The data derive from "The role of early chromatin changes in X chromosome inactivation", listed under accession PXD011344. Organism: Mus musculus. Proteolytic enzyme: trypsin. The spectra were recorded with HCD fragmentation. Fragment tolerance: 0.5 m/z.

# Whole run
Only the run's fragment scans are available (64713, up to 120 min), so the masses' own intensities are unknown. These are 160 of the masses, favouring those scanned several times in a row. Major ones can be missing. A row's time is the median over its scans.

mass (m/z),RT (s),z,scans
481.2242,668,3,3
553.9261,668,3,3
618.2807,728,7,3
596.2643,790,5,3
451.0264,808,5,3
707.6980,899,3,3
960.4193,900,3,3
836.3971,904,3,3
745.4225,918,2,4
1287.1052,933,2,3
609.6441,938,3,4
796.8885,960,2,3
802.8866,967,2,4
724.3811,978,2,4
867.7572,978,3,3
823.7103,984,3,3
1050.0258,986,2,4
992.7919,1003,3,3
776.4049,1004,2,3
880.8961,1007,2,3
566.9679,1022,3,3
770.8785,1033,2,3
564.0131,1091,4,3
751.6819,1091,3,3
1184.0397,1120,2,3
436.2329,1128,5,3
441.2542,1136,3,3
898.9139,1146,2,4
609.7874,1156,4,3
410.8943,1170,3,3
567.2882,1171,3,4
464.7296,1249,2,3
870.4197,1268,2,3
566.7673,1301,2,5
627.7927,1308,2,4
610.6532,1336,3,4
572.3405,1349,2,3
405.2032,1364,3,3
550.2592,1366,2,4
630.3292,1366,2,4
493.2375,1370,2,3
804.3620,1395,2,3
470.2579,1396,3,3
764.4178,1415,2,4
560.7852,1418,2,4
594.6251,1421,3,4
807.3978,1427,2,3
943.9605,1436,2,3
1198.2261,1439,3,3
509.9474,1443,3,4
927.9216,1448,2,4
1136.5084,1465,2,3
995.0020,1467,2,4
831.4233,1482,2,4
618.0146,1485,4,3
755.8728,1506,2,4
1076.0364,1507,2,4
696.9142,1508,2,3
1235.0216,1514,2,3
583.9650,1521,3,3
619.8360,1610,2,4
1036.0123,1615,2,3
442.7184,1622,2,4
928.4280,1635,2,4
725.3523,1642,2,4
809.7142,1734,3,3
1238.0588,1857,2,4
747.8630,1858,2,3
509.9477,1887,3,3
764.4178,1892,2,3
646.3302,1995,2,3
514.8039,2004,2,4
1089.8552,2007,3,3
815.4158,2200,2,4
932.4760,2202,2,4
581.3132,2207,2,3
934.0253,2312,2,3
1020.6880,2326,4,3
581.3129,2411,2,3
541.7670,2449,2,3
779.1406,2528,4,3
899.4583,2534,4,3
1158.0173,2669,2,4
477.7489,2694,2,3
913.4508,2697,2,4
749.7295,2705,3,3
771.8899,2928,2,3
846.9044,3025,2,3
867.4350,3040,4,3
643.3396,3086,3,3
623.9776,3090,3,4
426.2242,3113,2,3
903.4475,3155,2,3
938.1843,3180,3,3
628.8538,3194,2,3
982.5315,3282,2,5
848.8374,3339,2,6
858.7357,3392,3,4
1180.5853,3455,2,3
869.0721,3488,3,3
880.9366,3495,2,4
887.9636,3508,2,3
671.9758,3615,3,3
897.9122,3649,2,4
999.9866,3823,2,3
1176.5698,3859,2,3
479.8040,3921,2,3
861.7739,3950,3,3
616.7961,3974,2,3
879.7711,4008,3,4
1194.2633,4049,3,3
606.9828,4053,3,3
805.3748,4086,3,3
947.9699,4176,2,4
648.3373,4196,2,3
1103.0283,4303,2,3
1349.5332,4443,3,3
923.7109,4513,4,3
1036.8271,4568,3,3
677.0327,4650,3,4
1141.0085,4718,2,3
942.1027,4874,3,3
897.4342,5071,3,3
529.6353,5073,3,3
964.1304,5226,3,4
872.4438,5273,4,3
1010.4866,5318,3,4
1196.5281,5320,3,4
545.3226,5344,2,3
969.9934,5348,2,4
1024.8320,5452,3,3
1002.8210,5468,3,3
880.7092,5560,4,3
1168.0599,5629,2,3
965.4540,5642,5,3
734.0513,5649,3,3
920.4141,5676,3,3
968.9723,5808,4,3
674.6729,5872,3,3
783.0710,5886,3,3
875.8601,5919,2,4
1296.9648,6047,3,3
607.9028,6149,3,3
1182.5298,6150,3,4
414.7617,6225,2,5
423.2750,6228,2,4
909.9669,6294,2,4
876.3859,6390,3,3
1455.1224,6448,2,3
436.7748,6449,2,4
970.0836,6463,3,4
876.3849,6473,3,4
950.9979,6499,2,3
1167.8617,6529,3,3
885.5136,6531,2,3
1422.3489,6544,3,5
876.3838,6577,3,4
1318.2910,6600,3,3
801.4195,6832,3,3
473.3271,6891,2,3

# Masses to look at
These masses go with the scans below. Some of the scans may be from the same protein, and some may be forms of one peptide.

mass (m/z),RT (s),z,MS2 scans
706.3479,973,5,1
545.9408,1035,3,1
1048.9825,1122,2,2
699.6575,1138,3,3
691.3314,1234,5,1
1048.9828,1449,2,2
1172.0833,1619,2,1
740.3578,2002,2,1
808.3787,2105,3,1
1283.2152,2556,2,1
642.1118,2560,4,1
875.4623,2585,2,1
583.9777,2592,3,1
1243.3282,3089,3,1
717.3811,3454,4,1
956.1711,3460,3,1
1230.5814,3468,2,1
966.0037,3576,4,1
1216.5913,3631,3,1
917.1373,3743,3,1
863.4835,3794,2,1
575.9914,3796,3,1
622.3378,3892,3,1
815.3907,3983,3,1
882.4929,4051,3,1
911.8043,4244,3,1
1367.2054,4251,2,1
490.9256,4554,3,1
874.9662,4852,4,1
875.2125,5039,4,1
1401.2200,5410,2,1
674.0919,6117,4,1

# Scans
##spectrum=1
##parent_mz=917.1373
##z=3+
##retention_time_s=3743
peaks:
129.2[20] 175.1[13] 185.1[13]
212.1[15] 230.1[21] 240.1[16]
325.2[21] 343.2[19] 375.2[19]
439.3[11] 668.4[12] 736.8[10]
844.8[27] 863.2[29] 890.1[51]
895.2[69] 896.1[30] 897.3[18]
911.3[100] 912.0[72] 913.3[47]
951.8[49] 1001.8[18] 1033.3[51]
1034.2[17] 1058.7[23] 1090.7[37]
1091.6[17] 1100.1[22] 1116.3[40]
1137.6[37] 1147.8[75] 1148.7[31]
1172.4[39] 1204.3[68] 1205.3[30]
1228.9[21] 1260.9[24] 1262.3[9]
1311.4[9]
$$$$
What it could be:
- QTILNDYITSQQM(ox)QVNLRPDVTR (confidence 99%)
Protein: Nuclear receptor corepressor 1 (Ncor1, Q60974)
Peak labels: 911.3 prec-H2O(3+); 1147.8 y19(2+); 895.2 y15(2+); 1204.3 y20(2+); 1033.3 y17(2+); 951.8 y16(2+); 1090.7 y18(2+); 844.8 y14(2+); 1260.9 y21(2+); 230.1 b2; 325.2 b3-H2O; 1228.9 b21-H2O(2+); 375.2 y3; 343.2 b3; 212.1 b2-H2O; 175.1 y1; 668.4 b6-NH3; 439.3 b4-NH3; 736.8 y12(2+); 1311.4 y22(2+)

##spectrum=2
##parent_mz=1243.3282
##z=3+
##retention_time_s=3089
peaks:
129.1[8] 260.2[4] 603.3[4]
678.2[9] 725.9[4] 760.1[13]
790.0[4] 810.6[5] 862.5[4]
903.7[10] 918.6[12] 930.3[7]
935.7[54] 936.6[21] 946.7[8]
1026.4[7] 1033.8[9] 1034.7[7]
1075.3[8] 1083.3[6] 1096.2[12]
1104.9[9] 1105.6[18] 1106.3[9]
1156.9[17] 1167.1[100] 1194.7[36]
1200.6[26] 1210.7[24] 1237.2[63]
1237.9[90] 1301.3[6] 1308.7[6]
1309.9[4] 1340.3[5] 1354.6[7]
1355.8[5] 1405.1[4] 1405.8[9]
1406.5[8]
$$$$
What it could be:
- KTPEVVQSTRPIIEGSISQGTPIKFDNNSGQSAIK at M+1 (confidence 70%)
- KTPEVVQ(deam)STRPIIEGSISQGTPIKFDNNSGQSAIK (confidence 10%)
- KTPEVVQSTRPIIEGSISQ(deam)GTPIKFDNNSGQSAIK (confidence 5%)
Protein: Nuclear receptor corepressor 1 (Ncor1, Q60974)
Peak labels (best match): 1167.1 y33(3+); 1237.2 prec-H2O(3+); 1194.7 b34(3+); 1200.6 y34(3+); 1105.6 b21(2+); 1156.9 b33(3+); 760.1 y14(2+) or y22(3+); 918.6 b17(2+) or y9; 1096.2 b21-H2O(2+); 946.7 y18(2+); 1075.3 y21(2+); 129.1 y1-H2O; 1026.4 b19(2+); 1301.3 y25(2+); 1308.7 y12; 810.6 y15(2+); 1309.9 y12 13C; 1405.1 b26(2+); 790.0 b14(2+); 603.3 y6; 260.2 y2

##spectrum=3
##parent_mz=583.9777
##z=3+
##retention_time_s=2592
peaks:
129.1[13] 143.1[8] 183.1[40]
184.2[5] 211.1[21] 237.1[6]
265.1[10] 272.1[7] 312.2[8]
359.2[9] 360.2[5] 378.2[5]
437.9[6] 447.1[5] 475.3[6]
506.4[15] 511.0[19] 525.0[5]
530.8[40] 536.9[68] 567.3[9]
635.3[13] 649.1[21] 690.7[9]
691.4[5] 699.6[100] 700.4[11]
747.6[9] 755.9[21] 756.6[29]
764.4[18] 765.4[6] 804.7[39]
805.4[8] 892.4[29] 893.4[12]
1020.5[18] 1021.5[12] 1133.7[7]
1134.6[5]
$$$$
What it could be:
- AAPLTYIKQEEFSPR (confidence 99%)
Protein: Nuclear receptor corepressor 1 (Ncor1, Q60974)
Peak labels: 699.6 y11(2+); 536.9 y13(3+); 530.8 y13-H2O(3+); 804.7 y13(2+); 892.4 y7; 649.1 y10(2+); 755.9 y12(2+); 511.0 y8(2+); 764.4 y6; 1020.5 y8; 506.4 y4; 635.3 y5; 893.4 y7 13C; 1021.5 y8 13C; 567.3 y9(2+); 359.2 y3; 143.1 b2; 272.1 y2; 1133.7 y9; 765.4 y6 13C; 437.9 y7-H2O(2+); 1134.6 y9 13C; 447.1 y7(2+)

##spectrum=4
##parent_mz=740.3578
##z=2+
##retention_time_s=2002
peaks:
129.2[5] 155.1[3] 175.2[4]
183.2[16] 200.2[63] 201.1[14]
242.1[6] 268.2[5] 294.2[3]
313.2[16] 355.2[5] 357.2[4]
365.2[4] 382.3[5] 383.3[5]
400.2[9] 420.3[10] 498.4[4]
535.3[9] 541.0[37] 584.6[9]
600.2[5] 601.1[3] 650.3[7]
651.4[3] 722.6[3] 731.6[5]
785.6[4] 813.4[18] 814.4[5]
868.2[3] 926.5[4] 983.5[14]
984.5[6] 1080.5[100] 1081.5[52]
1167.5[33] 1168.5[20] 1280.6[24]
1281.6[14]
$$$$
What it could be:
- AQLSPGLYDDSSAR (confidence 99%)
Protein: Nuclear receptor corepressor 1 (Ncor1, Q60974)
Peak labels: 1080.5 y10; 200.2 b2; 1081.5 y10 13C; 541.0 y10(2+); 1167.5 y11; 1280.6 y12; 1168.5 y11 13C; 813.4 y7; 313.2 b3; 183.2 b2-NH3; 983.5 y9; 1281.6 y12 13C; 420.3 y4; 584.6 y11(2+); 400.2 b4; 535.3 y5; 650.3 y6; 984.5 y9 13C; 383.3 b4-NH3; 814.4 y7 13C; 382.3 b4-H2O; 731.6 prec-H2O(2+); 926.5 y8; 175.2 y1; 651.4 y6 13C

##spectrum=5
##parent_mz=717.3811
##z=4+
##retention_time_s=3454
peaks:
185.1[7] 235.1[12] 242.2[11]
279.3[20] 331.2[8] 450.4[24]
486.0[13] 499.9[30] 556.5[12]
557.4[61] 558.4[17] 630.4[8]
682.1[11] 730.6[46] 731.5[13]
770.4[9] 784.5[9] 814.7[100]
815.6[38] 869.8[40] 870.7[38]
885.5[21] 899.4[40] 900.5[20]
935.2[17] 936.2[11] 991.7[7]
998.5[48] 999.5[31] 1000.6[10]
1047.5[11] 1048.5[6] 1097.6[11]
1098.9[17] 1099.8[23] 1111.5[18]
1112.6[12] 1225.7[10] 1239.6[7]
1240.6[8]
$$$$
What it could be:
- SPNREWEVLQPAPHQVITNLPEGVR (confidence 99%)
Protein: Nuclear receptor corepressor 1 (Ncor1, Q60974)
Peak labels: 814.7 y15(2+); 557.4 y5; 998.5 b8 or y9; 730.6 y13(2+); 899.4 b7; 499.9 b8(2+) or y9(2+); 450.4 b7(2+); 885.5 y8; 900.5 b7 13C; 279.3 y5(2+); 1111.5 b9; 935.2 y17(2+) or b16(2+); 558.4 y5 13C; 1098.9 b19(2+); 1112.6 b9 13C; 556.5 b9(2+); 682.1 y12(2+); 1097.6 y10; 1225.7 y11; 784.5 y7; 770.4 b6; 331.2 y3; 1239.6 b10; 991.7 b17(2+); 185.1 b2

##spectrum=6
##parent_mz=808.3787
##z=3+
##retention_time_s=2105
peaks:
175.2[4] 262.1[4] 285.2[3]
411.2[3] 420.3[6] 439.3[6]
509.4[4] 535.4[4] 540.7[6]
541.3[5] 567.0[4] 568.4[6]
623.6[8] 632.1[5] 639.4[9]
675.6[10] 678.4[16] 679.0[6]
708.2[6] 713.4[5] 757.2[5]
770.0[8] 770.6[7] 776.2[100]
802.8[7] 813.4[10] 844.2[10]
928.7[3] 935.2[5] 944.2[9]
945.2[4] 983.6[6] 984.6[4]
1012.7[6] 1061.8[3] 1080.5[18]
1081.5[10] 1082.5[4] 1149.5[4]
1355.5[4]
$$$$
Relative to scan 4, the neutral mass is about 943.41 Da heavier. Shared peaks include that scan's y1, y4, y5, y7, y9 and y10.
What it could be:
- STLHEAPKAQLS(ph)PGLYDDSSAR (confidence 95%)
Protein: Nuclear receptor corepressor 1 (Ncor1, Q60974)
Peak labels: 776.2 prec-H3PO4(3+); 1080.5 y10; 675.6 y19-H3PO4(3+); 813.4 y7; 844.2 y16-H3PO4(2+); 1081.5 y10 13C; 944.2 y18-H3PO4(2+); 639.4 b6; 623.6 b12-H3PO4(2+); 983.6 y9; 420.3 y4; 1012.7 y19-H3PO4(2+); 568.4 b5; 439.3 b4; 632.1 y12-H3PO4(2+); 757.2 b15-H3PO4(2+); 984.6 y9 13C; 1149.5 y11-H3PO4; 535.4 y5; 175.2 y1; 928.7 y17(2+); 1061.8 y19(2+)

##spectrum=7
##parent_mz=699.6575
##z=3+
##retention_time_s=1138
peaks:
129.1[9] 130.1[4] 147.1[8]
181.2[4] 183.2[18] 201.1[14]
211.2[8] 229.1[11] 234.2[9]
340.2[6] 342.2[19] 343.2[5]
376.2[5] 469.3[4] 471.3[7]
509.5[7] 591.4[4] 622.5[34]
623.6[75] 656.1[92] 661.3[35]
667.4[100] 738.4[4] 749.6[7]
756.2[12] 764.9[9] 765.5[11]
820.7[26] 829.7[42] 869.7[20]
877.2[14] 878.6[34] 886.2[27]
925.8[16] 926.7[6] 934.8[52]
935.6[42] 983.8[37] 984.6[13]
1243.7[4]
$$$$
What it could be:
- MPIEESS(ph)PEKVREEAASK (confidence 70%)
- MPIEES(ph)SPEKVREEAASK (confidence 30%)
Protein: Nuclear receptor corepressor 1 (Ncor1, Q60974)
Peak labels (best match): 667.4 prec-H3PO4(3+); 656.1 y17(3+); 623.6 y16(3+) or y17-H3PO4(3+); 934.8 y16(2+) or y17-H3PO4(2+); 829.7 y15-H3PO4(2+); 983.8 y17(2+); 622.5 y11(2+); 878.6 y15(2+); 886.2 y16-H3PO4(2+); 869.7 y15-H2O(2+); 342.2 b3; 201.1 a2; 756.2 b7-H3PO4; 229.1 b2; 764.9 y14-H3PO4(2+); 129.1 y1-H2O; 234.2 y2; 211.2 b2-H2O; 147.1 y1; 749.6 y13(2+); 471.3 b4; 509.5 y9(2+); 340.2 y9(3+); 376.2 y4; 1243.7 y11

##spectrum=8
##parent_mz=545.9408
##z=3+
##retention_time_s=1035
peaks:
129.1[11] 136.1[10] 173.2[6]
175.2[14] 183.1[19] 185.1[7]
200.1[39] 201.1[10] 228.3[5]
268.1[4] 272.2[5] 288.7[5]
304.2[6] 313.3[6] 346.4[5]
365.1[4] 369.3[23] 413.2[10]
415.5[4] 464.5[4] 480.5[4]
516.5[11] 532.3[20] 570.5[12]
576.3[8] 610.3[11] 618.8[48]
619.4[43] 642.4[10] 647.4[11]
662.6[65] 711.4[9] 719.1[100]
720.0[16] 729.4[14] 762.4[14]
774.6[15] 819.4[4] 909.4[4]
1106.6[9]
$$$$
Against scan 4, this peptide measures about 156.10 Da heavier. Shared peaks include scan 4's b2 and y1. Shifted by that mass, divided by the ion's charge: that scan's y4 to 576.3 (y5 here), y10(2+) to 618.8 (y11(2+) here), y11(2+) to 662.6 (y12(2+) here).
What it could be:
- AQLSPGLYDDSSARR (confidence 99%)
Protein: Nuclear receptor corepressor 1 (Ncor1, Q60974)
Peak labels: 719.1 y13(2+); 662.6 y12(2+); 618.8 y11(2+); 200.1 b2; 183.1 b2-NH3; 175.2 y1; 570.5 y10(2+); 136.1 imm Y; 413.2 y11(3+); 576.3 y5; 288.7 y5(2+); 346.4 y6(2+); 464.5 b9-H2O(2+)

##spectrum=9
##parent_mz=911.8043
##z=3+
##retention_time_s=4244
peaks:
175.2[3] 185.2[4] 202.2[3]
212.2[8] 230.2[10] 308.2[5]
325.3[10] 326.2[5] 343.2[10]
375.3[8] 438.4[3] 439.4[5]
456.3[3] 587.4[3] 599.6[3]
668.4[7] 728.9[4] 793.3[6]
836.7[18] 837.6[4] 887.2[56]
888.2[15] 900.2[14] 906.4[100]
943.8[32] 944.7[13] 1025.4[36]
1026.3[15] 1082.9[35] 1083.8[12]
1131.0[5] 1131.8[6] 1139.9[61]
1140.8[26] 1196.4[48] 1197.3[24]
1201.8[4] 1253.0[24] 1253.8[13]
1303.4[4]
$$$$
Relative to scan 1, this peptide measures about 16.00 Da lighter. Recurring here: scan 1's b2, b3, y1 and y3. Shifted by that mass, divided by the ion's charge: that scan's y12(2+) to 728.9, y14(2+) to 836.7, y15(2+) to 887.2, y16(2+) to 943.8, y17(2+) to 1025.4.
What it could be:
- QTILNDYITSQQMQVNLRPDVTR (confidence 99%)
Protein: Nuclear receptor corepressor 1 (Ncor1, Q60974)
Peak labels: 1139.9 y19(2+); 887.2 y15(2+); 1196.4 y20(2+); 1025.4 y17(2+); 1082.9 y18(2+); 943.8 y16(2+); 1253.0 y21(2+); 836.7 y14(2+); 230.2 b2; 343.2 b3; 325.3 b3-H2O; 375.3 y3; 212.2 b2-H2O; 668.4 b6-NH3; 1131.8 b10-H2O; 793.3 y13(2+); 439.4 b4-NH3; 728.9 y12(2+); 1303.4 y22(2+); 202.2 a2; 456.3 b4; 175.2 y1; 599.6 y10(2+); 587.4 y5; 438.4 b4-H2O

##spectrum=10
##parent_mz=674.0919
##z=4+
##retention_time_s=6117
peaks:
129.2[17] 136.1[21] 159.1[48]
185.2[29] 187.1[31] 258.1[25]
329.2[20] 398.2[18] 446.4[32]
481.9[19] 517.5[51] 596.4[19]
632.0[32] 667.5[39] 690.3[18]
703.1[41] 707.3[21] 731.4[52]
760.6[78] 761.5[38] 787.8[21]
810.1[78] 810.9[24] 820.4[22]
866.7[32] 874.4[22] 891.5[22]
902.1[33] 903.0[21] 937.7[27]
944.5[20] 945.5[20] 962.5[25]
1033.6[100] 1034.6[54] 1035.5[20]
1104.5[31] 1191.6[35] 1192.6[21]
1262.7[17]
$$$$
What it could be:
- YNTAADALAALVDAAASAPQMDVSKTK (confidence 90%)
Protein: Nuclear receptor corepressor 1 (Ncor1, Q60974)
Peak labels: 1033.6 y9; 810.1 y16(2+); 760.6 y15(2+); 1034.6 y9 13C; 517.5 y9(2+); 703.1 y14(2+); 667.5 y13(2+); 1191.6 y11; 902.1 y18(2+); 446.4 b9(2+) or y4-NH3; 866.7 y17(2+); 632.0 y12(2+); 1104.5 y10; 937.7 y19(2+); 962.5 b10; 820.4 b8; 891.5 b9; 874.4 b9-NH3; 707.3 b7; 136.1 imm Y; 1192.6 y11 13C; 945.5 b10-NH3; 944.5 b10-H2O; 596.4 y11(2+); 481.9 b10(2+); 690.3 b7-NH3; 1262.7 y12; 129.2 y1-H2O

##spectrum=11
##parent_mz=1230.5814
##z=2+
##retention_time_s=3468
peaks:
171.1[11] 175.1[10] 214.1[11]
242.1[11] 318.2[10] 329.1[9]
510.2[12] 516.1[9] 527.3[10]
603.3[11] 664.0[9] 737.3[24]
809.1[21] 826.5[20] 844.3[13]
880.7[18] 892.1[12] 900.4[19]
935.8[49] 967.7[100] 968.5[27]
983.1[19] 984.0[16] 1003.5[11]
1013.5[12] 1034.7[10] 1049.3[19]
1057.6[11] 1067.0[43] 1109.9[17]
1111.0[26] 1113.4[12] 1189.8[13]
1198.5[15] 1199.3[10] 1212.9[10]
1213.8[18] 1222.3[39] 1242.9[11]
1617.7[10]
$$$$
What it could be:
- QLSPTPGYPSQYQLYAM(ox)ENTR (confidence 90%)
Protein: Nuclear receptor corepressor 1 (Ncor1, Q60974)
Peak labels: 967.7 y16(2+); 1067.0 y18(2+); 737.3 y6; 809.1 y13(2+); 826.5 b8-H2O; 900.4 y7; 1109.9 y19(2+); 844.3 b8; 510.2 b5-NH3; 1013.5 y8; 1057.6 y18-H2O(2+); 214.1 a2; 242.1 b2; 175.1 y1; 527.3 b5; 329.1 b3

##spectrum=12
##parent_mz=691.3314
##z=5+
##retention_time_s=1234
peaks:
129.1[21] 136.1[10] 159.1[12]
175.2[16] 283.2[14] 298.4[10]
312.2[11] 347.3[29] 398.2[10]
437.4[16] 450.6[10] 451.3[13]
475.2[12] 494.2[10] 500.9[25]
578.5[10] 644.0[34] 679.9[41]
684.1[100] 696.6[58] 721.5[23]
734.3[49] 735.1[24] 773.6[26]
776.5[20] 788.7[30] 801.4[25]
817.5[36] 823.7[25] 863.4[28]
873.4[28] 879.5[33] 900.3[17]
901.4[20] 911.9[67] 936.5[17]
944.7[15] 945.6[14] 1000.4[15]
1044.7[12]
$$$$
What it could be:
- KSKS(ph)PIPGQSYLGTERPSSVSSVHSEGDYHR (confidence 55%)
- KS(ph)KSPIPGQSYLGTERPSSVSSVHSEGDYHR (confidence 15%)
Protein: Nuclear receptor corepressor 1 (Ncor1, Q60974), if the peptide is right
Peak labels (best match): 684.1 b12(2+); 696.6 y19(3+); 734.3 y20(3+); 817.5 y22(3+); 644.0 y17(3+); 879.5 y24(3+); 788.7 y21(3+); 863.4 y7; 801.4 b7-NH3; 500.9 y8(2+); 721.5 b6; 776.5 y6; 900.3 y16(2+); 936.5 b26(3+); 175.2 y1; 1000.4 y8; 475.2 y3; 312.2 y2; 578.5 b11-H3PO4(2+); 136.1 imm Y; 494.2 b4-NH3

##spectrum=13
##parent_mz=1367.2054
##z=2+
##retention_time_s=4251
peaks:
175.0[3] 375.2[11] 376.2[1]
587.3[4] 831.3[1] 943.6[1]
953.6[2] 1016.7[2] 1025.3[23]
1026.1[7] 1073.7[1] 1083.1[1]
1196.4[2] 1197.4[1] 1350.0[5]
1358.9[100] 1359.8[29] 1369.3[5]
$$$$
Same neutral mass as scan 9, in a different charge state and at about the same time. The peaks in common include that scan's y1, y3, y5 and y17(2+).
What it could be:
- QTILNDYITSQQMQVNLRPDVTR (confidence 90%)
Protein: Nuclear receptor corepressor 1 (Ncor1, Q60974)
Peak labels: 1025.3 y17(2+); 375.2 y3; 587.3 y5; 175.0 y1; 831.3 b7-NH3; 376.2 y3 13C

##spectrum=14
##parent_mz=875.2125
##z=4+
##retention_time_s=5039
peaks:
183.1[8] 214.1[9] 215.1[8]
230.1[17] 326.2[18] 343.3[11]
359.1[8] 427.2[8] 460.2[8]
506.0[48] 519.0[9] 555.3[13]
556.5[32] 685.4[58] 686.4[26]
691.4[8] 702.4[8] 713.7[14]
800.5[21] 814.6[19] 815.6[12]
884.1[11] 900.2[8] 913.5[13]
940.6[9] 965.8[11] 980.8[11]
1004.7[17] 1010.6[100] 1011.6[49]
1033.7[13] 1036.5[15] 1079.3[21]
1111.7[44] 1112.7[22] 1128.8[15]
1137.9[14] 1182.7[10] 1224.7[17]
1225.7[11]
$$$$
What it could be:
- TQETILQQRPSVFQGTN(deam)GTSVITPLDPTAQLR (confidence 20%)
- TQETILQQR(cit)PSVFQGTNGTSVITPLDPTAQLR (confidence 10%)
Protein: Nuclear receptor corepressor 1 (Ncor1, Q60974), if the peptide is right
Peak labels (best match): 1010.6 y9; 685.4 y6; 1011.6 y9 13C; 506.0 y9(2+); 1111.7 y10; 556.5 y10(2+); 1112.7 y10 13C; 1079.3 b20-H2O(2+); 800.5 y7; 814.6 b7; 230.1 b2; 1224.7 y11; 1128.8 b21-H2O(2+); 1137.9 b21(2+); 913.5 y8; 555.3 b5-H2O; 815.6 b7 13C; 884.1 y17-H2O(2+); 1225.7 y11 13C; 965.8 b17(2+); 343.3 y6(2+); 460.2 b4; 691.4 b12(2+); 359.1 b3

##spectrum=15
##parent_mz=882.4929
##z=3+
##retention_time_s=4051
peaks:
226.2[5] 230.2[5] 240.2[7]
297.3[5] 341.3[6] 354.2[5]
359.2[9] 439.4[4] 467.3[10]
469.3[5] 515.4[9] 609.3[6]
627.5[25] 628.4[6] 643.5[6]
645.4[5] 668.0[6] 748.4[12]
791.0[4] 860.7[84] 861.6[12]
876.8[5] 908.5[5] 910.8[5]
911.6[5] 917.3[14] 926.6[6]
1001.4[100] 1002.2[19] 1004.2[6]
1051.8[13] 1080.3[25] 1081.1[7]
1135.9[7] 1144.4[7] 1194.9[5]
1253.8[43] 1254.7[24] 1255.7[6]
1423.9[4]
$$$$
What it could be:
- GSITQGTPALPQAGIPTEALVKGPVSR (confidence 90%)
Protein: Nuclear receptor corepressor 1 (Ncor1, Q60974)
Peak labels: 1001.4 y20(2+); 860.7 y17(2+) or b18(2+); 1253.8 y12; 627.5 y12(2+) or b7-H2O; 1080.3 y22(2+); 1254.7 y12 13C; 917.3 y18(2+); 1051.8 y21(2+); 515.4 y5; 359.2 b4; 1144.4 y23(2+); 240.2 b3-H2O; 341.3 b4-H2O; 643.5 y6; 668.0 y20(3+); 230.2 a3; 1194.9 y24(2+); 469.3 b5-H2O; 645.4 b7; 1423.9 y14

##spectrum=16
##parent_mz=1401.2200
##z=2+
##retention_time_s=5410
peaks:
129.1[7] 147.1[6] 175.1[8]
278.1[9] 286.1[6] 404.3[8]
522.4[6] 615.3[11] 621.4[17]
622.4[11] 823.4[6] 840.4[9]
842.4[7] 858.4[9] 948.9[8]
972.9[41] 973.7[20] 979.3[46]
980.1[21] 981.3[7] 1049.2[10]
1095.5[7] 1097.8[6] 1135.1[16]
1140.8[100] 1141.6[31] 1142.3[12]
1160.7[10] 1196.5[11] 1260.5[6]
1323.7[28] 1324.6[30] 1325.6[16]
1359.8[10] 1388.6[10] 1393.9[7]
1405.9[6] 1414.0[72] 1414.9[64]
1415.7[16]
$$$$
What it could be:
- GIIDLTNMPPTILVPHAGGTSTPPMDR (confidence 60%)
Protein: Nuclear receptor corepressor 1 (Ncor1, Q60974), if the peptide is right
Peak labels: 972.9 y19(2+); 1324.6 y13 13C; 1323.7 y13; 615.3 y5; 840.4 b8-H2O; 858.4 b8; 175.1 y1; 404.3 y3-NH3; 1095.5 y21(2+); 1405.9 y14-NH3

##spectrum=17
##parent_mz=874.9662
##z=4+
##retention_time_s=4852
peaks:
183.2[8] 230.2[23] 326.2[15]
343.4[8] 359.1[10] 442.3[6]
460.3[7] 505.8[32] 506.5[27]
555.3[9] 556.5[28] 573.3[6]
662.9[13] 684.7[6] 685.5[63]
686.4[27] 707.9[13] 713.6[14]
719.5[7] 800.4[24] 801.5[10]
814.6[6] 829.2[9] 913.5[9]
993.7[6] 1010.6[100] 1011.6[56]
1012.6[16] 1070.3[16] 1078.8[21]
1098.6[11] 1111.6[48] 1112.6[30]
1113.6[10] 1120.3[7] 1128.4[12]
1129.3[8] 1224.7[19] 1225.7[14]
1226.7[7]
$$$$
What it could be:
- TQETILQQRPSVFQGTNGTSVITPLDPTAQLR (confidence 90%)
Protein: Nuclear receptor corepressor 1 (Ncor1, Q60974)
Peak labels: 1010.6 y9; 685.5 y6; 1011.6 y9 13C; 1111.6 y10; 505.8 y9(2+); 1112.6 y10 13C; 556.5 y10(2+); 800.4 y7; 230.2 b2; 1078.8 b20-H2O(2+); 1224.7 y11; 1225.7 y11 13C; 1128.4 b21-H2O(2+); 1098.6 b9; 359.1 b3; 801.5 y7 13C; 829.2 b14(2+); 913.5 y8; 555.3 b5-H2O; 343.4 y6(2+); 460.3 b4; 814.6 b7; 442.3 b4-H2O; 573.3 b5

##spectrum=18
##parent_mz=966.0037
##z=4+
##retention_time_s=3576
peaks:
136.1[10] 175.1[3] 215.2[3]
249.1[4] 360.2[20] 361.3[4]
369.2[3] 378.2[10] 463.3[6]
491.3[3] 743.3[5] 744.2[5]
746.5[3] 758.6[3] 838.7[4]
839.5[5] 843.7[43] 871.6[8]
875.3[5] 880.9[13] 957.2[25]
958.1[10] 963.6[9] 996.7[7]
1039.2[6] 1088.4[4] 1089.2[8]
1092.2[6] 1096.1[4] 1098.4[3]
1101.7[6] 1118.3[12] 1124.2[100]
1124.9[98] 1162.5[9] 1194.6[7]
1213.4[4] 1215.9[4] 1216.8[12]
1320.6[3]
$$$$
What it could be:
- ITYIPGTQVTFPPRPYNAASLSPGHPTHLAAAASAER at M+1 (confidence 85%)
- ITYIPGTQVTFPPRPYN(deam)AASLSPGHPTHLAAAASAER (confidence 5%)
Protein: Nuclear receptor corepressor 1 (Ncor1, Q60974)
Peak labels (best match): 1124.2 y33(3+); 843.7 y17(2+); 360.2 b3-H2O; 880.9 y26(3+); 1118.3 y33-H2O(3+) or y33-NH3(3+); 378.2 b3; 136.1 imm Y; 963.6 y28(3+); 1194.6 y12; 996.7 y10; 463.3 a4; 743.3 y15(2+); 361.3 b3-H2O 13C; 215.2 b2; 491.3 b4; 175.1 y1

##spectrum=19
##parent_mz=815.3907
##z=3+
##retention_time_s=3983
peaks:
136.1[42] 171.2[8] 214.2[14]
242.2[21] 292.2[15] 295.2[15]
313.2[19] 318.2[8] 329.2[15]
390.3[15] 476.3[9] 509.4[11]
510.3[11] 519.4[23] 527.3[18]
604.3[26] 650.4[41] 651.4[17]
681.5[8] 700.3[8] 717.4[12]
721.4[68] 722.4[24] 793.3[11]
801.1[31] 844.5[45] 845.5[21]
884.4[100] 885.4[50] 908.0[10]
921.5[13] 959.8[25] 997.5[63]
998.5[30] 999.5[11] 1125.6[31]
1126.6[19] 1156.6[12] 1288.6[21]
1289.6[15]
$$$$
Against scan 11, this peptide measures about 16.00 Da lighter. Recurring here: scan 11's b2, b3, b5 and b8. Moved by the same mass, divided by the ion's charge: that scan's y6 to 721.4, y7 to 884.4, y8 to 997.5, y13(2+) to 801.1, y16(2+) to 959.8.
What it could be:
- QLSPTPGYPSQYQLYAMENTR (confidence 99%)
Protein: Nuclear receptor corepressor 1 (Ncor1, Q60974)
Peak labels: 884.4 y7; 721.4 y6; 997.5 y8; 885.4 y7 13C; 844.5 b8; 136.1 imm Y; 650.4 y5; 1125.6 y9; 801.1 y13(2+); 998.5 y8 13C; 959.8 y16(2+); 722.4 y6 13C; 519.4 y4; 242.2 b2; 845.5 b8 13C; 1288.6 y10; 1126.6 y9 13C; 527.3 b5; 651.4 y5 13C; 1289.6 y10 13C; 329.2 b3; 390.3 y3; 214.2 a2; 1156.6 b11; 509.4 b5-H2O; 681.5 b7

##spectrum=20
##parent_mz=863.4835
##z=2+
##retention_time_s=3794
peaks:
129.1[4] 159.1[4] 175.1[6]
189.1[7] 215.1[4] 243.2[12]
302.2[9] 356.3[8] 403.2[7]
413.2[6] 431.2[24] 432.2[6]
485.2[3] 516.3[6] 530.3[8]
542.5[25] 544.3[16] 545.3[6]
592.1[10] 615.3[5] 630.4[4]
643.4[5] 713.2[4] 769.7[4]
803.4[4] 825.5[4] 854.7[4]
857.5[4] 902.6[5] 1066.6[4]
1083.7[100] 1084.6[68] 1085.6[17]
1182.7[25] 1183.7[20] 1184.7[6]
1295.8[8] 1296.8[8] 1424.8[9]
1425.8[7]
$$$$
What it could be:
- GMLEIVPENIKVVER (confidence 99%)
Protein: Nuclear receptor corepressor 1 (Ncor1, Q60974)
Peak labels: 1083.7 y9; 1084.6 y9 13C; 542.5 y9(2+); 1182.7 y10; 431.2 b4; 1183.7 y10 13C; 544.3 b5; 592.1 y10(2+); 302.2 b3; 1424.8 y12; 1295.8 y11; 1296.8 y11 13C; 1425.8 y12 13C; 189.1 b2; 516.3 a5; 545.3 b5 13C; 432.2 b4 13C; 413.2 b4-H2O; 175.1 y1; 643.4 b6; 615.3 a6; 1066.6 y9-NH3; 713.2 y12(2+); 630.4 y5; 769.7 y13(2+); 854.7 prec-H2O(2+); 857.5 y7

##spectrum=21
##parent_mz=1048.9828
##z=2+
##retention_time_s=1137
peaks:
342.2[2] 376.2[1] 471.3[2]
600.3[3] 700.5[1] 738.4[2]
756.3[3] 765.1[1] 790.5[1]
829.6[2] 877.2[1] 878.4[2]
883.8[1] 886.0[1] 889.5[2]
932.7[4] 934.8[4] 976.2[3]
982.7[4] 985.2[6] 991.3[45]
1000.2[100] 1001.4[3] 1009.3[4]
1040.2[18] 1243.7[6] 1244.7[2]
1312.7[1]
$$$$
What it could be:
- MPIEESS(ph)PEKVREEAASK (confidence 85%)
- MPIEES(ph)SPEKVREEAASK (confidence 15%)
Protein: Nuclear receptor corepressor 1 (Ncor1, Q60974)
Peak labels (best match): 1000.2 prec-H3PO4(2+); 1040.2 prec-H2O(2+); 1243.7 y11; 932.7 b16(2+); 976.2 b17(2+); 756.3 b7-H3PO4; 600.3 b5; 342.2 b3; 1244.7 y11 13C; 829.6 y15-H3PO4(2+); 889.5 y8; 471.3 b4; 790.5 y7; 376.2 y4; 1312.7 y12-H3PO4

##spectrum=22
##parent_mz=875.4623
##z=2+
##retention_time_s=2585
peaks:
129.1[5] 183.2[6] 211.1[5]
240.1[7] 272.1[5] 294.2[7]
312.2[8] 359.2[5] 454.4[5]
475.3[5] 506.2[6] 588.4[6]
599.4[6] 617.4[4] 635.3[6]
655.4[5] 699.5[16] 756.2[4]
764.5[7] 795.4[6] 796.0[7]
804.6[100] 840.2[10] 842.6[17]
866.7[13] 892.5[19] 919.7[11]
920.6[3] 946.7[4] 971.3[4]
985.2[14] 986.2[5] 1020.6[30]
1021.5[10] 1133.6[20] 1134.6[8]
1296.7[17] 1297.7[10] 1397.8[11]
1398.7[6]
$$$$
Same neutral mass as scan 3, in a different charge state and at about the same time. Shared peaks include scan 3's y5, y6, y7, y8, y9, y11(2+), y12(2+) and y13(2+).
What it could be:
- AAPLTYIKQEEFSPR (confidence 99%)
Protein: Nuclear receptor corepressor 1 (Ncor1, Q60974)
Peak labels: 804.6 y13(2+); 1020.6 y8; 1133.6 y9; 892.5 y7; 1296.7 y10; 699.5 y11(2+); 866.7 prec-H2O(2+); 1397.8 y11; 840.2 y14(2+); 1021.5 y8 13C; 1297.7 y10 13C; 1134.6 y9 13C; 240.1 b3; 764.5 y6; 635.3 y5; 1398.7 y11 13C; 506.2 y4; 599.4 b6-H2O; 272.1 y2; 359.2 y3; 454.4 b5; 617.4 b6; 756.2 y12(2+)

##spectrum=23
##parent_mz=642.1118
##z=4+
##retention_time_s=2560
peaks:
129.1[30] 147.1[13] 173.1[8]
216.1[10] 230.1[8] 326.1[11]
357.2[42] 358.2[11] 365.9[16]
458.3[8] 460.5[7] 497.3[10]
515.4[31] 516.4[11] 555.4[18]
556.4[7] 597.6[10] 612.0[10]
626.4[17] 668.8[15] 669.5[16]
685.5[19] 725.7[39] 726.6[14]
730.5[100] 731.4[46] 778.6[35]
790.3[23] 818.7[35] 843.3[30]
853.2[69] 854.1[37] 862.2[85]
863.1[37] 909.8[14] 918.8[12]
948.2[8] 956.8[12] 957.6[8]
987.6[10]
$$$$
What it could be:
- KTPEVVQSTRPIIEGSISQGTPIK (confidence 99%)
Protein: Nuclear receptor corepressor 1 (Ncor1, Q60974)
Peak labels: 730.5 y7; 862.2 b16(2+); 853.2 b16-H2O(2+); 731.4 y7 13C; 357.2 y3; 725.7 b13(2+); 818.7 b15(2+); 515.4 y5; 129.1 y1-H2O; 555.4 b5; 626.4 a6 or y6-NH3; 365.9 y7(2+); 668.8 b12(2+); 909.8 b17-H2O(2+); 147.1 y1; 956.8 y18(2+); 918.8 b17(2+); 358.2 y3 13C; 516.4 y5 13C; 987.6 y10; 497.3 y5-H2O; 230.1 b2; 458.3 y4; 556.4 b5 13C

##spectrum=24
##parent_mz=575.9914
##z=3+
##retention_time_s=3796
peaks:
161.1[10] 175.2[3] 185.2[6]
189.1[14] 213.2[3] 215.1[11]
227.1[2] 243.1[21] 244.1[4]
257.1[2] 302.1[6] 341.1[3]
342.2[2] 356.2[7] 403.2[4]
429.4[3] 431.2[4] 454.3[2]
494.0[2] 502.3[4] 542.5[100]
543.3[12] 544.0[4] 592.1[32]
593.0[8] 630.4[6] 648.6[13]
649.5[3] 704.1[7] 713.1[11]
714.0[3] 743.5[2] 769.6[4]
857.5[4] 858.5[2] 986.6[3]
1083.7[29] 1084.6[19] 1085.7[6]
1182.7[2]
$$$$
Same neutral mass as scan 20, in a different charge state and at about the same time. Shared peaks include scan 20's y5, y7, y9, y9(2+), y10, y10(2+), y12(2+) and y13(2+).
What it could be:
- GMLEIVPENIKVVER (confidence 99%)
Protein: Nuclear receptor corepressor 1 (Ncor1, Q60974)
Peak labels: 542.5 y9(2+); 592.1 y10(2+); 1083.7 y9; 1084.6 y9 13C; 189.1 b2; 648.6 y11(2+); 713.1 y12(2+); 161.1 a2; 302.1 b3; 630.4 y5; 857.5 y7; 502.3 y4; 431.2 b4; 403.2 y3; 769.6 y13(2+); 429.4 y7(2+); 175.2 y1; 986.6 y8; 494.0 y8(2+); 858.5 y7 13C; 743.5 y6; 1182.7 y10

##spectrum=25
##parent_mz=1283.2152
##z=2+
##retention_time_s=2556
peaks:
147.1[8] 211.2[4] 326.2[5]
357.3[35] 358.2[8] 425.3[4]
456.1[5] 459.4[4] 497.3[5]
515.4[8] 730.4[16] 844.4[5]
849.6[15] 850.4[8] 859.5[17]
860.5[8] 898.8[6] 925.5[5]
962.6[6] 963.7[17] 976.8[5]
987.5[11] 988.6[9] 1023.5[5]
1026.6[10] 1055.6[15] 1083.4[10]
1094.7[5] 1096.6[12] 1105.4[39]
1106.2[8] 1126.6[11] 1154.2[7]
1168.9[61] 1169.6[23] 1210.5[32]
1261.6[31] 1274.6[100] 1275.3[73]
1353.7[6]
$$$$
The same neutral mass as scan 23, at another charge and at about the same time. The peaks in common include that scan's y1, y3, y5, y7 and y10.
What it could be:
- KTPEVVQSTRPIIEGSISQGTPIK (confidence 90%)
Protein: Nuclear receptor corepressor 1 (Ncor1, Q60974)
Peak labels: 1274.6 prec-H2O(2+); 1168.9 y22(2+); 1105.4 b21(2+); 357.3 y3; 1210.5 b23(2+) or y23-H2O(2+); 730.4 y7; 1055.6 y20(2+); 1126.6 b10; 987.5 y10; 515.4 y5; 147.1 y1; 358.2 y3 13C; 456.1 b4; 497.3 y5-H2O

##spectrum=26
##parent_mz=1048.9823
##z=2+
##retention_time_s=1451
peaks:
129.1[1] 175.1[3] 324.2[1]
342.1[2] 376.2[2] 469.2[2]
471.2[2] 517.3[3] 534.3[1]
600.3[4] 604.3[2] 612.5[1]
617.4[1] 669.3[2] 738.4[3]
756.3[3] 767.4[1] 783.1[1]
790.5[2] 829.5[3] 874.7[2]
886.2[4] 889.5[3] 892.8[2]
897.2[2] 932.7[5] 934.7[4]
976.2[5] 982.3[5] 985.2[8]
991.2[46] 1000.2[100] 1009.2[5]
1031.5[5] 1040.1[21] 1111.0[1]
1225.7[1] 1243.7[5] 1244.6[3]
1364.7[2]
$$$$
The same precursor as scan 21, but 5 min later. Recurring here: that scan's b3, b4, b5, y4, y7, y8 and y11.
What it could be:
- MPIEESS(ph)PEKVREEAASK (confidence 65%)
- MPIEES(ph)SPEKVREEAASK (confidence 30%)
Protein: Nuclear receptor corepressor 1 (Ncor1, Q60974)
Peak labels (best match): 1000.2 prec-H3PO4(2+); 1040.1 prec-H2O(2+); 1243.7 y11; 600.3 b5; 886.2 y16-H3PO4(2+); 756.3 b7-H3PO4; 829.5 y15-H3PO4(2+); 1244.6 y11 13C; 889.5 y8; 342.1 b3; 790.5 y7; 471.2 b4; 376.2 y4; 669.3 b6-H2O; 129.1 y1-H2O

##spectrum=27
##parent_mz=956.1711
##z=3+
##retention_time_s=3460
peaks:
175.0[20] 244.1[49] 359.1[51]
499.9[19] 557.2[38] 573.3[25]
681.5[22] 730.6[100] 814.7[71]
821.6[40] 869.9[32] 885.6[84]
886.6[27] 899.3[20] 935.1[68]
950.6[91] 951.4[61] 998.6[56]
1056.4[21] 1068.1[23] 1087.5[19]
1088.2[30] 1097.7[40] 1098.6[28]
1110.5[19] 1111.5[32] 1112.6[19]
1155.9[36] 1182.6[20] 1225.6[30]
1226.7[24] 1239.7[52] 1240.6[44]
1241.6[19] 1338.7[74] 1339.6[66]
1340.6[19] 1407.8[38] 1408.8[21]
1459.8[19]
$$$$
Same neutral mass as scan 5, at another charge and at about the same time. Shared peaks include that scan's b7, b9, b10, y5, y10, y11, y13(2+) and y15(2+).
What it could be:
- SPNREWEVLQPAPHQVITNLPEGVR (confidence 99%)
Protein: Nuclear receptor corepressor 1 (Ncor1, Q60974)
Peak labels: 730.6 y13(2+); 950.6 prec-H2O(3+); 885.6 y8 or b15(2+); 814.7 y15(2+); 935.1 y17(2+) or b16(2+); 998.6 y9 or b8; 1239.7 b10; 1240.6 b10 13C; 821.6 b14(2+); 1097.7 y10; 557.2 y5; 1407.8 b12; 1155.9 b20(2+); 1111.5 b9; 1225.6 y11; 1098.6 y10 13C; 1226.7 y11 13C; 1408.8 b12 13C; 175.0 y1; 899.3 b7; 1112.6 b9 13C; 499.9 b8(2+) or y9(2+); 1459.8 y13

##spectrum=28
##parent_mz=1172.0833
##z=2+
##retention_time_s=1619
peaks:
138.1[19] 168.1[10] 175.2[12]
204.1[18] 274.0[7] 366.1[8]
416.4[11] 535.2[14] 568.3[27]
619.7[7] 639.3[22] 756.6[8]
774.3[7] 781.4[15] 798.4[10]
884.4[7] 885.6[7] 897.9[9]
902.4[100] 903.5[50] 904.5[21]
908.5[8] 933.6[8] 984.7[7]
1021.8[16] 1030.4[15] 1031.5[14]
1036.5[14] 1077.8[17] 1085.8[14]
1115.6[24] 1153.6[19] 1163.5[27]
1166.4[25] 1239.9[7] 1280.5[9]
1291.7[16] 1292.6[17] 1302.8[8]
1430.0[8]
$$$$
Against scan 6, this peptide measures about 79.96 Da lighter. The peaks in common include scan 6's b5, b6, y1 and y5. Moved by the same mass, divided by the ion's charge: that scan's y19(2+) to 1021.8.
What it could be:
- STLHEAPKAQLSPGLYDDSSAR (confidence 90%)
Protein: Nuclear receptor corepressor 1 (Ncor1, Q60974)
Peak labels: 568.3 b5; 639.3 b6; 1021.8 y19(2+); 535.2 y5; 175.2 y1; 1280.5 y12; 908.5 y8-H2O; 274.0 a3

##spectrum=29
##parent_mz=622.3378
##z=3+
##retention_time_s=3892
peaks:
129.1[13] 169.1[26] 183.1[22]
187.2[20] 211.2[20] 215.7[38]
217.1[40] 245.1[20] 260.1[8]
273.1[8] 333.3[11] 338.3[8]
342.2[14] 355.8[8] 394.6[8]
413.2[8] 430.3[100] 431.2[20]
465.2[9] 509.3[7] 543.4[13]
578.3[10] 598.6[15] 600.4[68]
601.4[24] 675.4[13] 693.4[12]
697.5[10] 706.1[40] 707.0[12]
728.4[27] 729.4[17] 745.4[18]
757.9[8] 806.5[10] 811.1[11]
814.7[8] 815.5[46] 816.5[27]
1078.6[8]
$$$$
What it could be:
- IMPLPSGGPSISQGLPASR (confidence 99%)
Protein: Nuclear receptor corepressor 1 (Ncor1, Q60974)
Peak labels: 430.3 y4; 600.4 y6; 815.5 y8; 706.1 y15(2+); 217.1 a2; 215.7 y4(2+); 816.5 y8 13C; 728.4 y7; 601.4 y6 13C; 245.1 b2; 431.2 y4 13C; 342.2 b3; 543.4 y5; 811.1 y17(2+); 333.3 y3; 465.2 y9(2+); 757.9 b16-H2O(2+); 413.2 y4-NH3; 355.8 y7-H2O(2+)

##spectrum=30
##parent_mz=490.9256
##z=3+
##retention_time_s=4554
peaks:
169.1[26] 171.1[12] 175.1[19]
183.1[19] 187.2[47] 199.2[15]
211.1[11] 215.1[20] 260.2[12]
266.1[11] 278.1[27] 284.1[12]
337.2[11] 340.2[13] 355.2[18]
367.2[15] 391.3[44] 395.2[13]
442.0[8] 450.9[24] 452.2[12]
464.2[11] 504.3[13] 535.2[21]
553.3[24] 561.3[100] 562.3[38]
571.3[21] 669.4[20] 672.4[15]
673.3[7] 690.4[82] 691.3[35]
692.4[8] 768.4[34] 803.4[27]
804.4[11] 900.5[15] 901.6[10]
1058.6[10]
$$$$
What it could be:
- ESPVSAPLEGLICR (confidence 99%)
Protein: Nuclear receptor corepressor 1 (Ncor1, Q60974)
Peak labels: 561.3 y5; 690.4 y6; 391.3 y3 or b8(2+); 562.3 y5 13C; 691.3 y6 13C; 803.4 y7; 278.1 y2; 450.9 y8(2+); 553.3 b6-H2O; 571.3 b6; 175.1 y1; 199.2 b2-H2O; 900.5 y8; 672.4 y6-H2O; 395.2 b4-H2O; 504.3 y4; 260.2 y2-H2O; 804.4 y7 13C; 1058.6 y10; 901.6 y8 13C; 442.0 y8-H2O(2+)

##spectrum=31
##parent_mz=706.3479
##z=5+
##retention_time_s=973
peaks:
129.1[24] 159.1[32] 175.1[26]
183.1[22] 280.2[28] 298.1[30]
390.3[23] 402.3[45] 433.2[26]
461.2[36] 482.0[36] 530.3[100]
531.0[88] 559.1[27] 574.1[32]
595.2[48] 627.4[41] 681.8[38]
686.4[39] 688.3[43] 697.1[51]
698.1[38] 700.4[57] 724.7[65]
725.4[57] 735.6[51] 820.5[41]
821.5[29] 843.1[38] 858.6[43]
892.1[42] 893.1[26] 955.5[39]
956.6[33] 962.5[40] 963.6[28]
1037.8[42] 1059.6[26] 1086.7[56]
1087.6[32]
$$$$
What it could be:
- GSRPGKS(ph)PERSHIPSEPYEPISPPQGPAVHEK (confidence 55%)
- GS(ph)RPGKSPERSHIPSEPYEPISPPQGPAVHEK (confidence 15%)
- GSRPGKSPERS(ph)HIPSEPYEPISPPQGPAVHEK (confidence 10%)
Protein: Nuclear receptor corepressor 1 (Ncor1, Q60974), if the peptide is right
Peak labels (best match): 530.3 y10(2+); 1086.7 y20(2+) or b19(2+); 595.2 b16(3+); 892.1 b16(2+); 1037.8 b19-H3PO4(2+); 627.4 b17(3+); 962.5 y9; 843.1 b16-H3PO4(2+); 681.8 b18(3+); 482.0 y9(2+); 574.1 y11(2+); 963.6 y9 13C; 1059.6 y10; 433.2 y8(2+); 129.1 y1-H2O

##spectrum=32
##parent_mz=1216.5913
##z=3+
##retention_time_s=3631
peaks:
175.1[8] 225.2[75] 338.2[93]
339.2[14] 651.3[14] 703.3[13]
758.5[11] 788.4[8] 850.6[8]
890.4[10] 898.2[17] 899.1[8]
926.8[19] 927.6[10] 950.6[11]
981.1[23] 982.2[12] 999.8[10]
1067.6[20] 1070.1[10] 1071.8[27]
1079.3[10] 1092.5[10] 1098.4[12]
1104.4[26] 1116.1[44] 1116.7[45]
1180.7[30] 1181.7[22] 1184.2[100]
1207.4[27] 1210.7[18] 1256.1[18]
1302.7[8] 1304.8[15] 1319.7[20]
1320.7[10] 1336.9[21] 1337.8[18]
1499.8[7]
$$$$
What it could be:
- SHIPSEPYEPIS(ph)PPQGPAVHEKQDSMLLLSQR (confidence 80%)
Protein: Nuclear receptor corepressor 1 (Ncor1, Q60974), if the peptide is right
Peak labels: 1184.2 prec-H3PO4(3+); 338.2 b3; 225.2 b2; 1116.1 y20(2+) or b30(3+); 1180.7 b22-H3PO4(2+); 1207.4 y22-H3PO4(2+); 1071.8 y29-H3PO4(3+) or y28(3+); 1104.4 y29(3+); 1319.7 b12-H3PO4; 1067.6 y19(2+); 926.8 y16(2+); 1210.7 prec-H2O(3+); 1256.1 y22(2+) or y23-H3PO4(2+); 1304.8 y23(2+); 651.3 b6; 1320.7 b12-H3PO4 13C; 175.1 y1

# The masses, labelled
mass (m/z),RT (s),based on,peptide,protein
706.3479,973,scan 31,GSRPGKS(ph)PERSHIPSEPYEPISPPQGPAVHEK (uncertain),"Ncor1, if the peptide is right"
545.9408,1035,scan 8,AQLSPGLYDDSSARR,Ncor1
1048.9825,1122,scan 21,MPIEESS(ph)PEKVREEAASK (site uncertain),Ncor1
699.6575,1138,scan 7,MPIEESS(ph)PEKVREEAASK (site uncertain),Ncor1
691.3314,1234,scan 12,KSKS(ph)PIPGQSYLGTERPSSVSSVHSEGDYHR (uncertain),"Ncor1, if the peptide is right"
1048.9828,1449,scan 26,MPIEESS(ph)PEKVREEAASK (site uncertain),Ncor1
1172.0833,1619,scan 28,STLHEAPKAQLSPGLYDDSSAR,Ncor1
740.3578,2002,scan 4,AQLSPGLYDDSSAR,Ncor1
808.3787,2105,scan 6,STLHEAPKAQLS(ph)PGLYDDSSAR,Ncor1
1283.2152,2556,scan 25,KTPEVVQSTRPIIEGSISQGTPIK,Ncor1
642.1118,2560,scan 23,KTPEVVQSTRPIIEGSISQGTPIK,Ncor1
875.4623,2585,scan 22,AAPLTYIKQEEFSPR,Ncor1
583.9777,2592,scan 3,AAPLTYIKQEEFSPR,Ncor1
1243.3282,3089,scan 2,KTPEVVQSTRPIIEGSISQGTPIKFDNNSGQSAIK at M+1 (modification uncertain),Ncor1
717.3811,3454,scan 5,SPNREWEVLQPAPHQVITNLPEGVR,Ncor1
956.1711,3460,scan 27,SPNREWEVLQPAPHQVITNLPEGVR,Ncor1
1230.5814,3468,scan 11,QLSPTPGYPSQYQLYAM(ox)ENTR,Ncor1
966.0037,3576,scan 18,ITYIPGTQVTFPPRPYNAASLSPGHPTHLAAAASAER at M+1,Ncor1
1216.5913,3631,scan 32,SHIPSEPYEPIS(ph)PPQGPAVHEKQDSMLLLSQR (uncertain),"Ncor1, if the peptide is right"
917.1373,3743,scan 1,QTILNDYITSQQM(ox)QVNLRPDVTR,Ncor1
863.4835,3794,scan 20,GMLEIVPENIKVVER,Ncor1
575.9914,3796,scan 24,GMLEIVPENIKVVER,Ncor1
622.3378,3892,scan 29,IMPLPSGGPSISQGLPASR,Ncor1
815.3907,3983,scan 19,QLSPTPGYPSQYQLYAMENTR,Ncor1
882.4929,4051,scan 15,GSITQGTPALPQAGIPTEALVKGPVSR,Ncor1
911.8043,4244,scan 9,QTILNDYITSQQMQVNLRPDVTR,Ncor1
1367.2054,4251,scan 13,QTILNDYITSQQMQVNLRPDVTR,Ncor1
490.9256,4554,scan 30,ESPVSAPLEGLICR,Ncor1
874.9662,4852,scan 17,TQETILQQRPSVFQGTNGTSVITPLDPTAQLR,Ncor1
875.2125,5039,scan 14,TQETILQQRPSVFQGTN(deam)GTSVITPLDPTAQLR (only a guess),"Ncor1, if the peptide is right"
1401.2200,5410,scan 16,GIIDLTNMPPTILVPHAGGTSTPPMDR (uncertain),"Ncor1, if the peptide is right"
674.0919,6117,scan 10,YNTAADALAALVDAAASAPQMDVSKTK,Ncor1

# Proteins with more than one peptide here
- Scans 1, 2, 3, 4, 5, 6, 7, 8, 9, 10, 11, 13, 15, 17, 18, 19, 20, 21, 22, 23, 24, 25, 26, 27, 28, 29 and 30: 17 peptides of Nuclear receptor corepressor 1 (Ncor1, Q60974). These scans cover residues 1011-1035, 1110-1124, 1174-1218, 1273-1286, 1377-1411, 1427-1441, 1470-1492, 1596-1639, 1684-1720 and 1779-1856 of its 2453 residues. Scans 12, 14, 16, 31 and 32 may belong here too.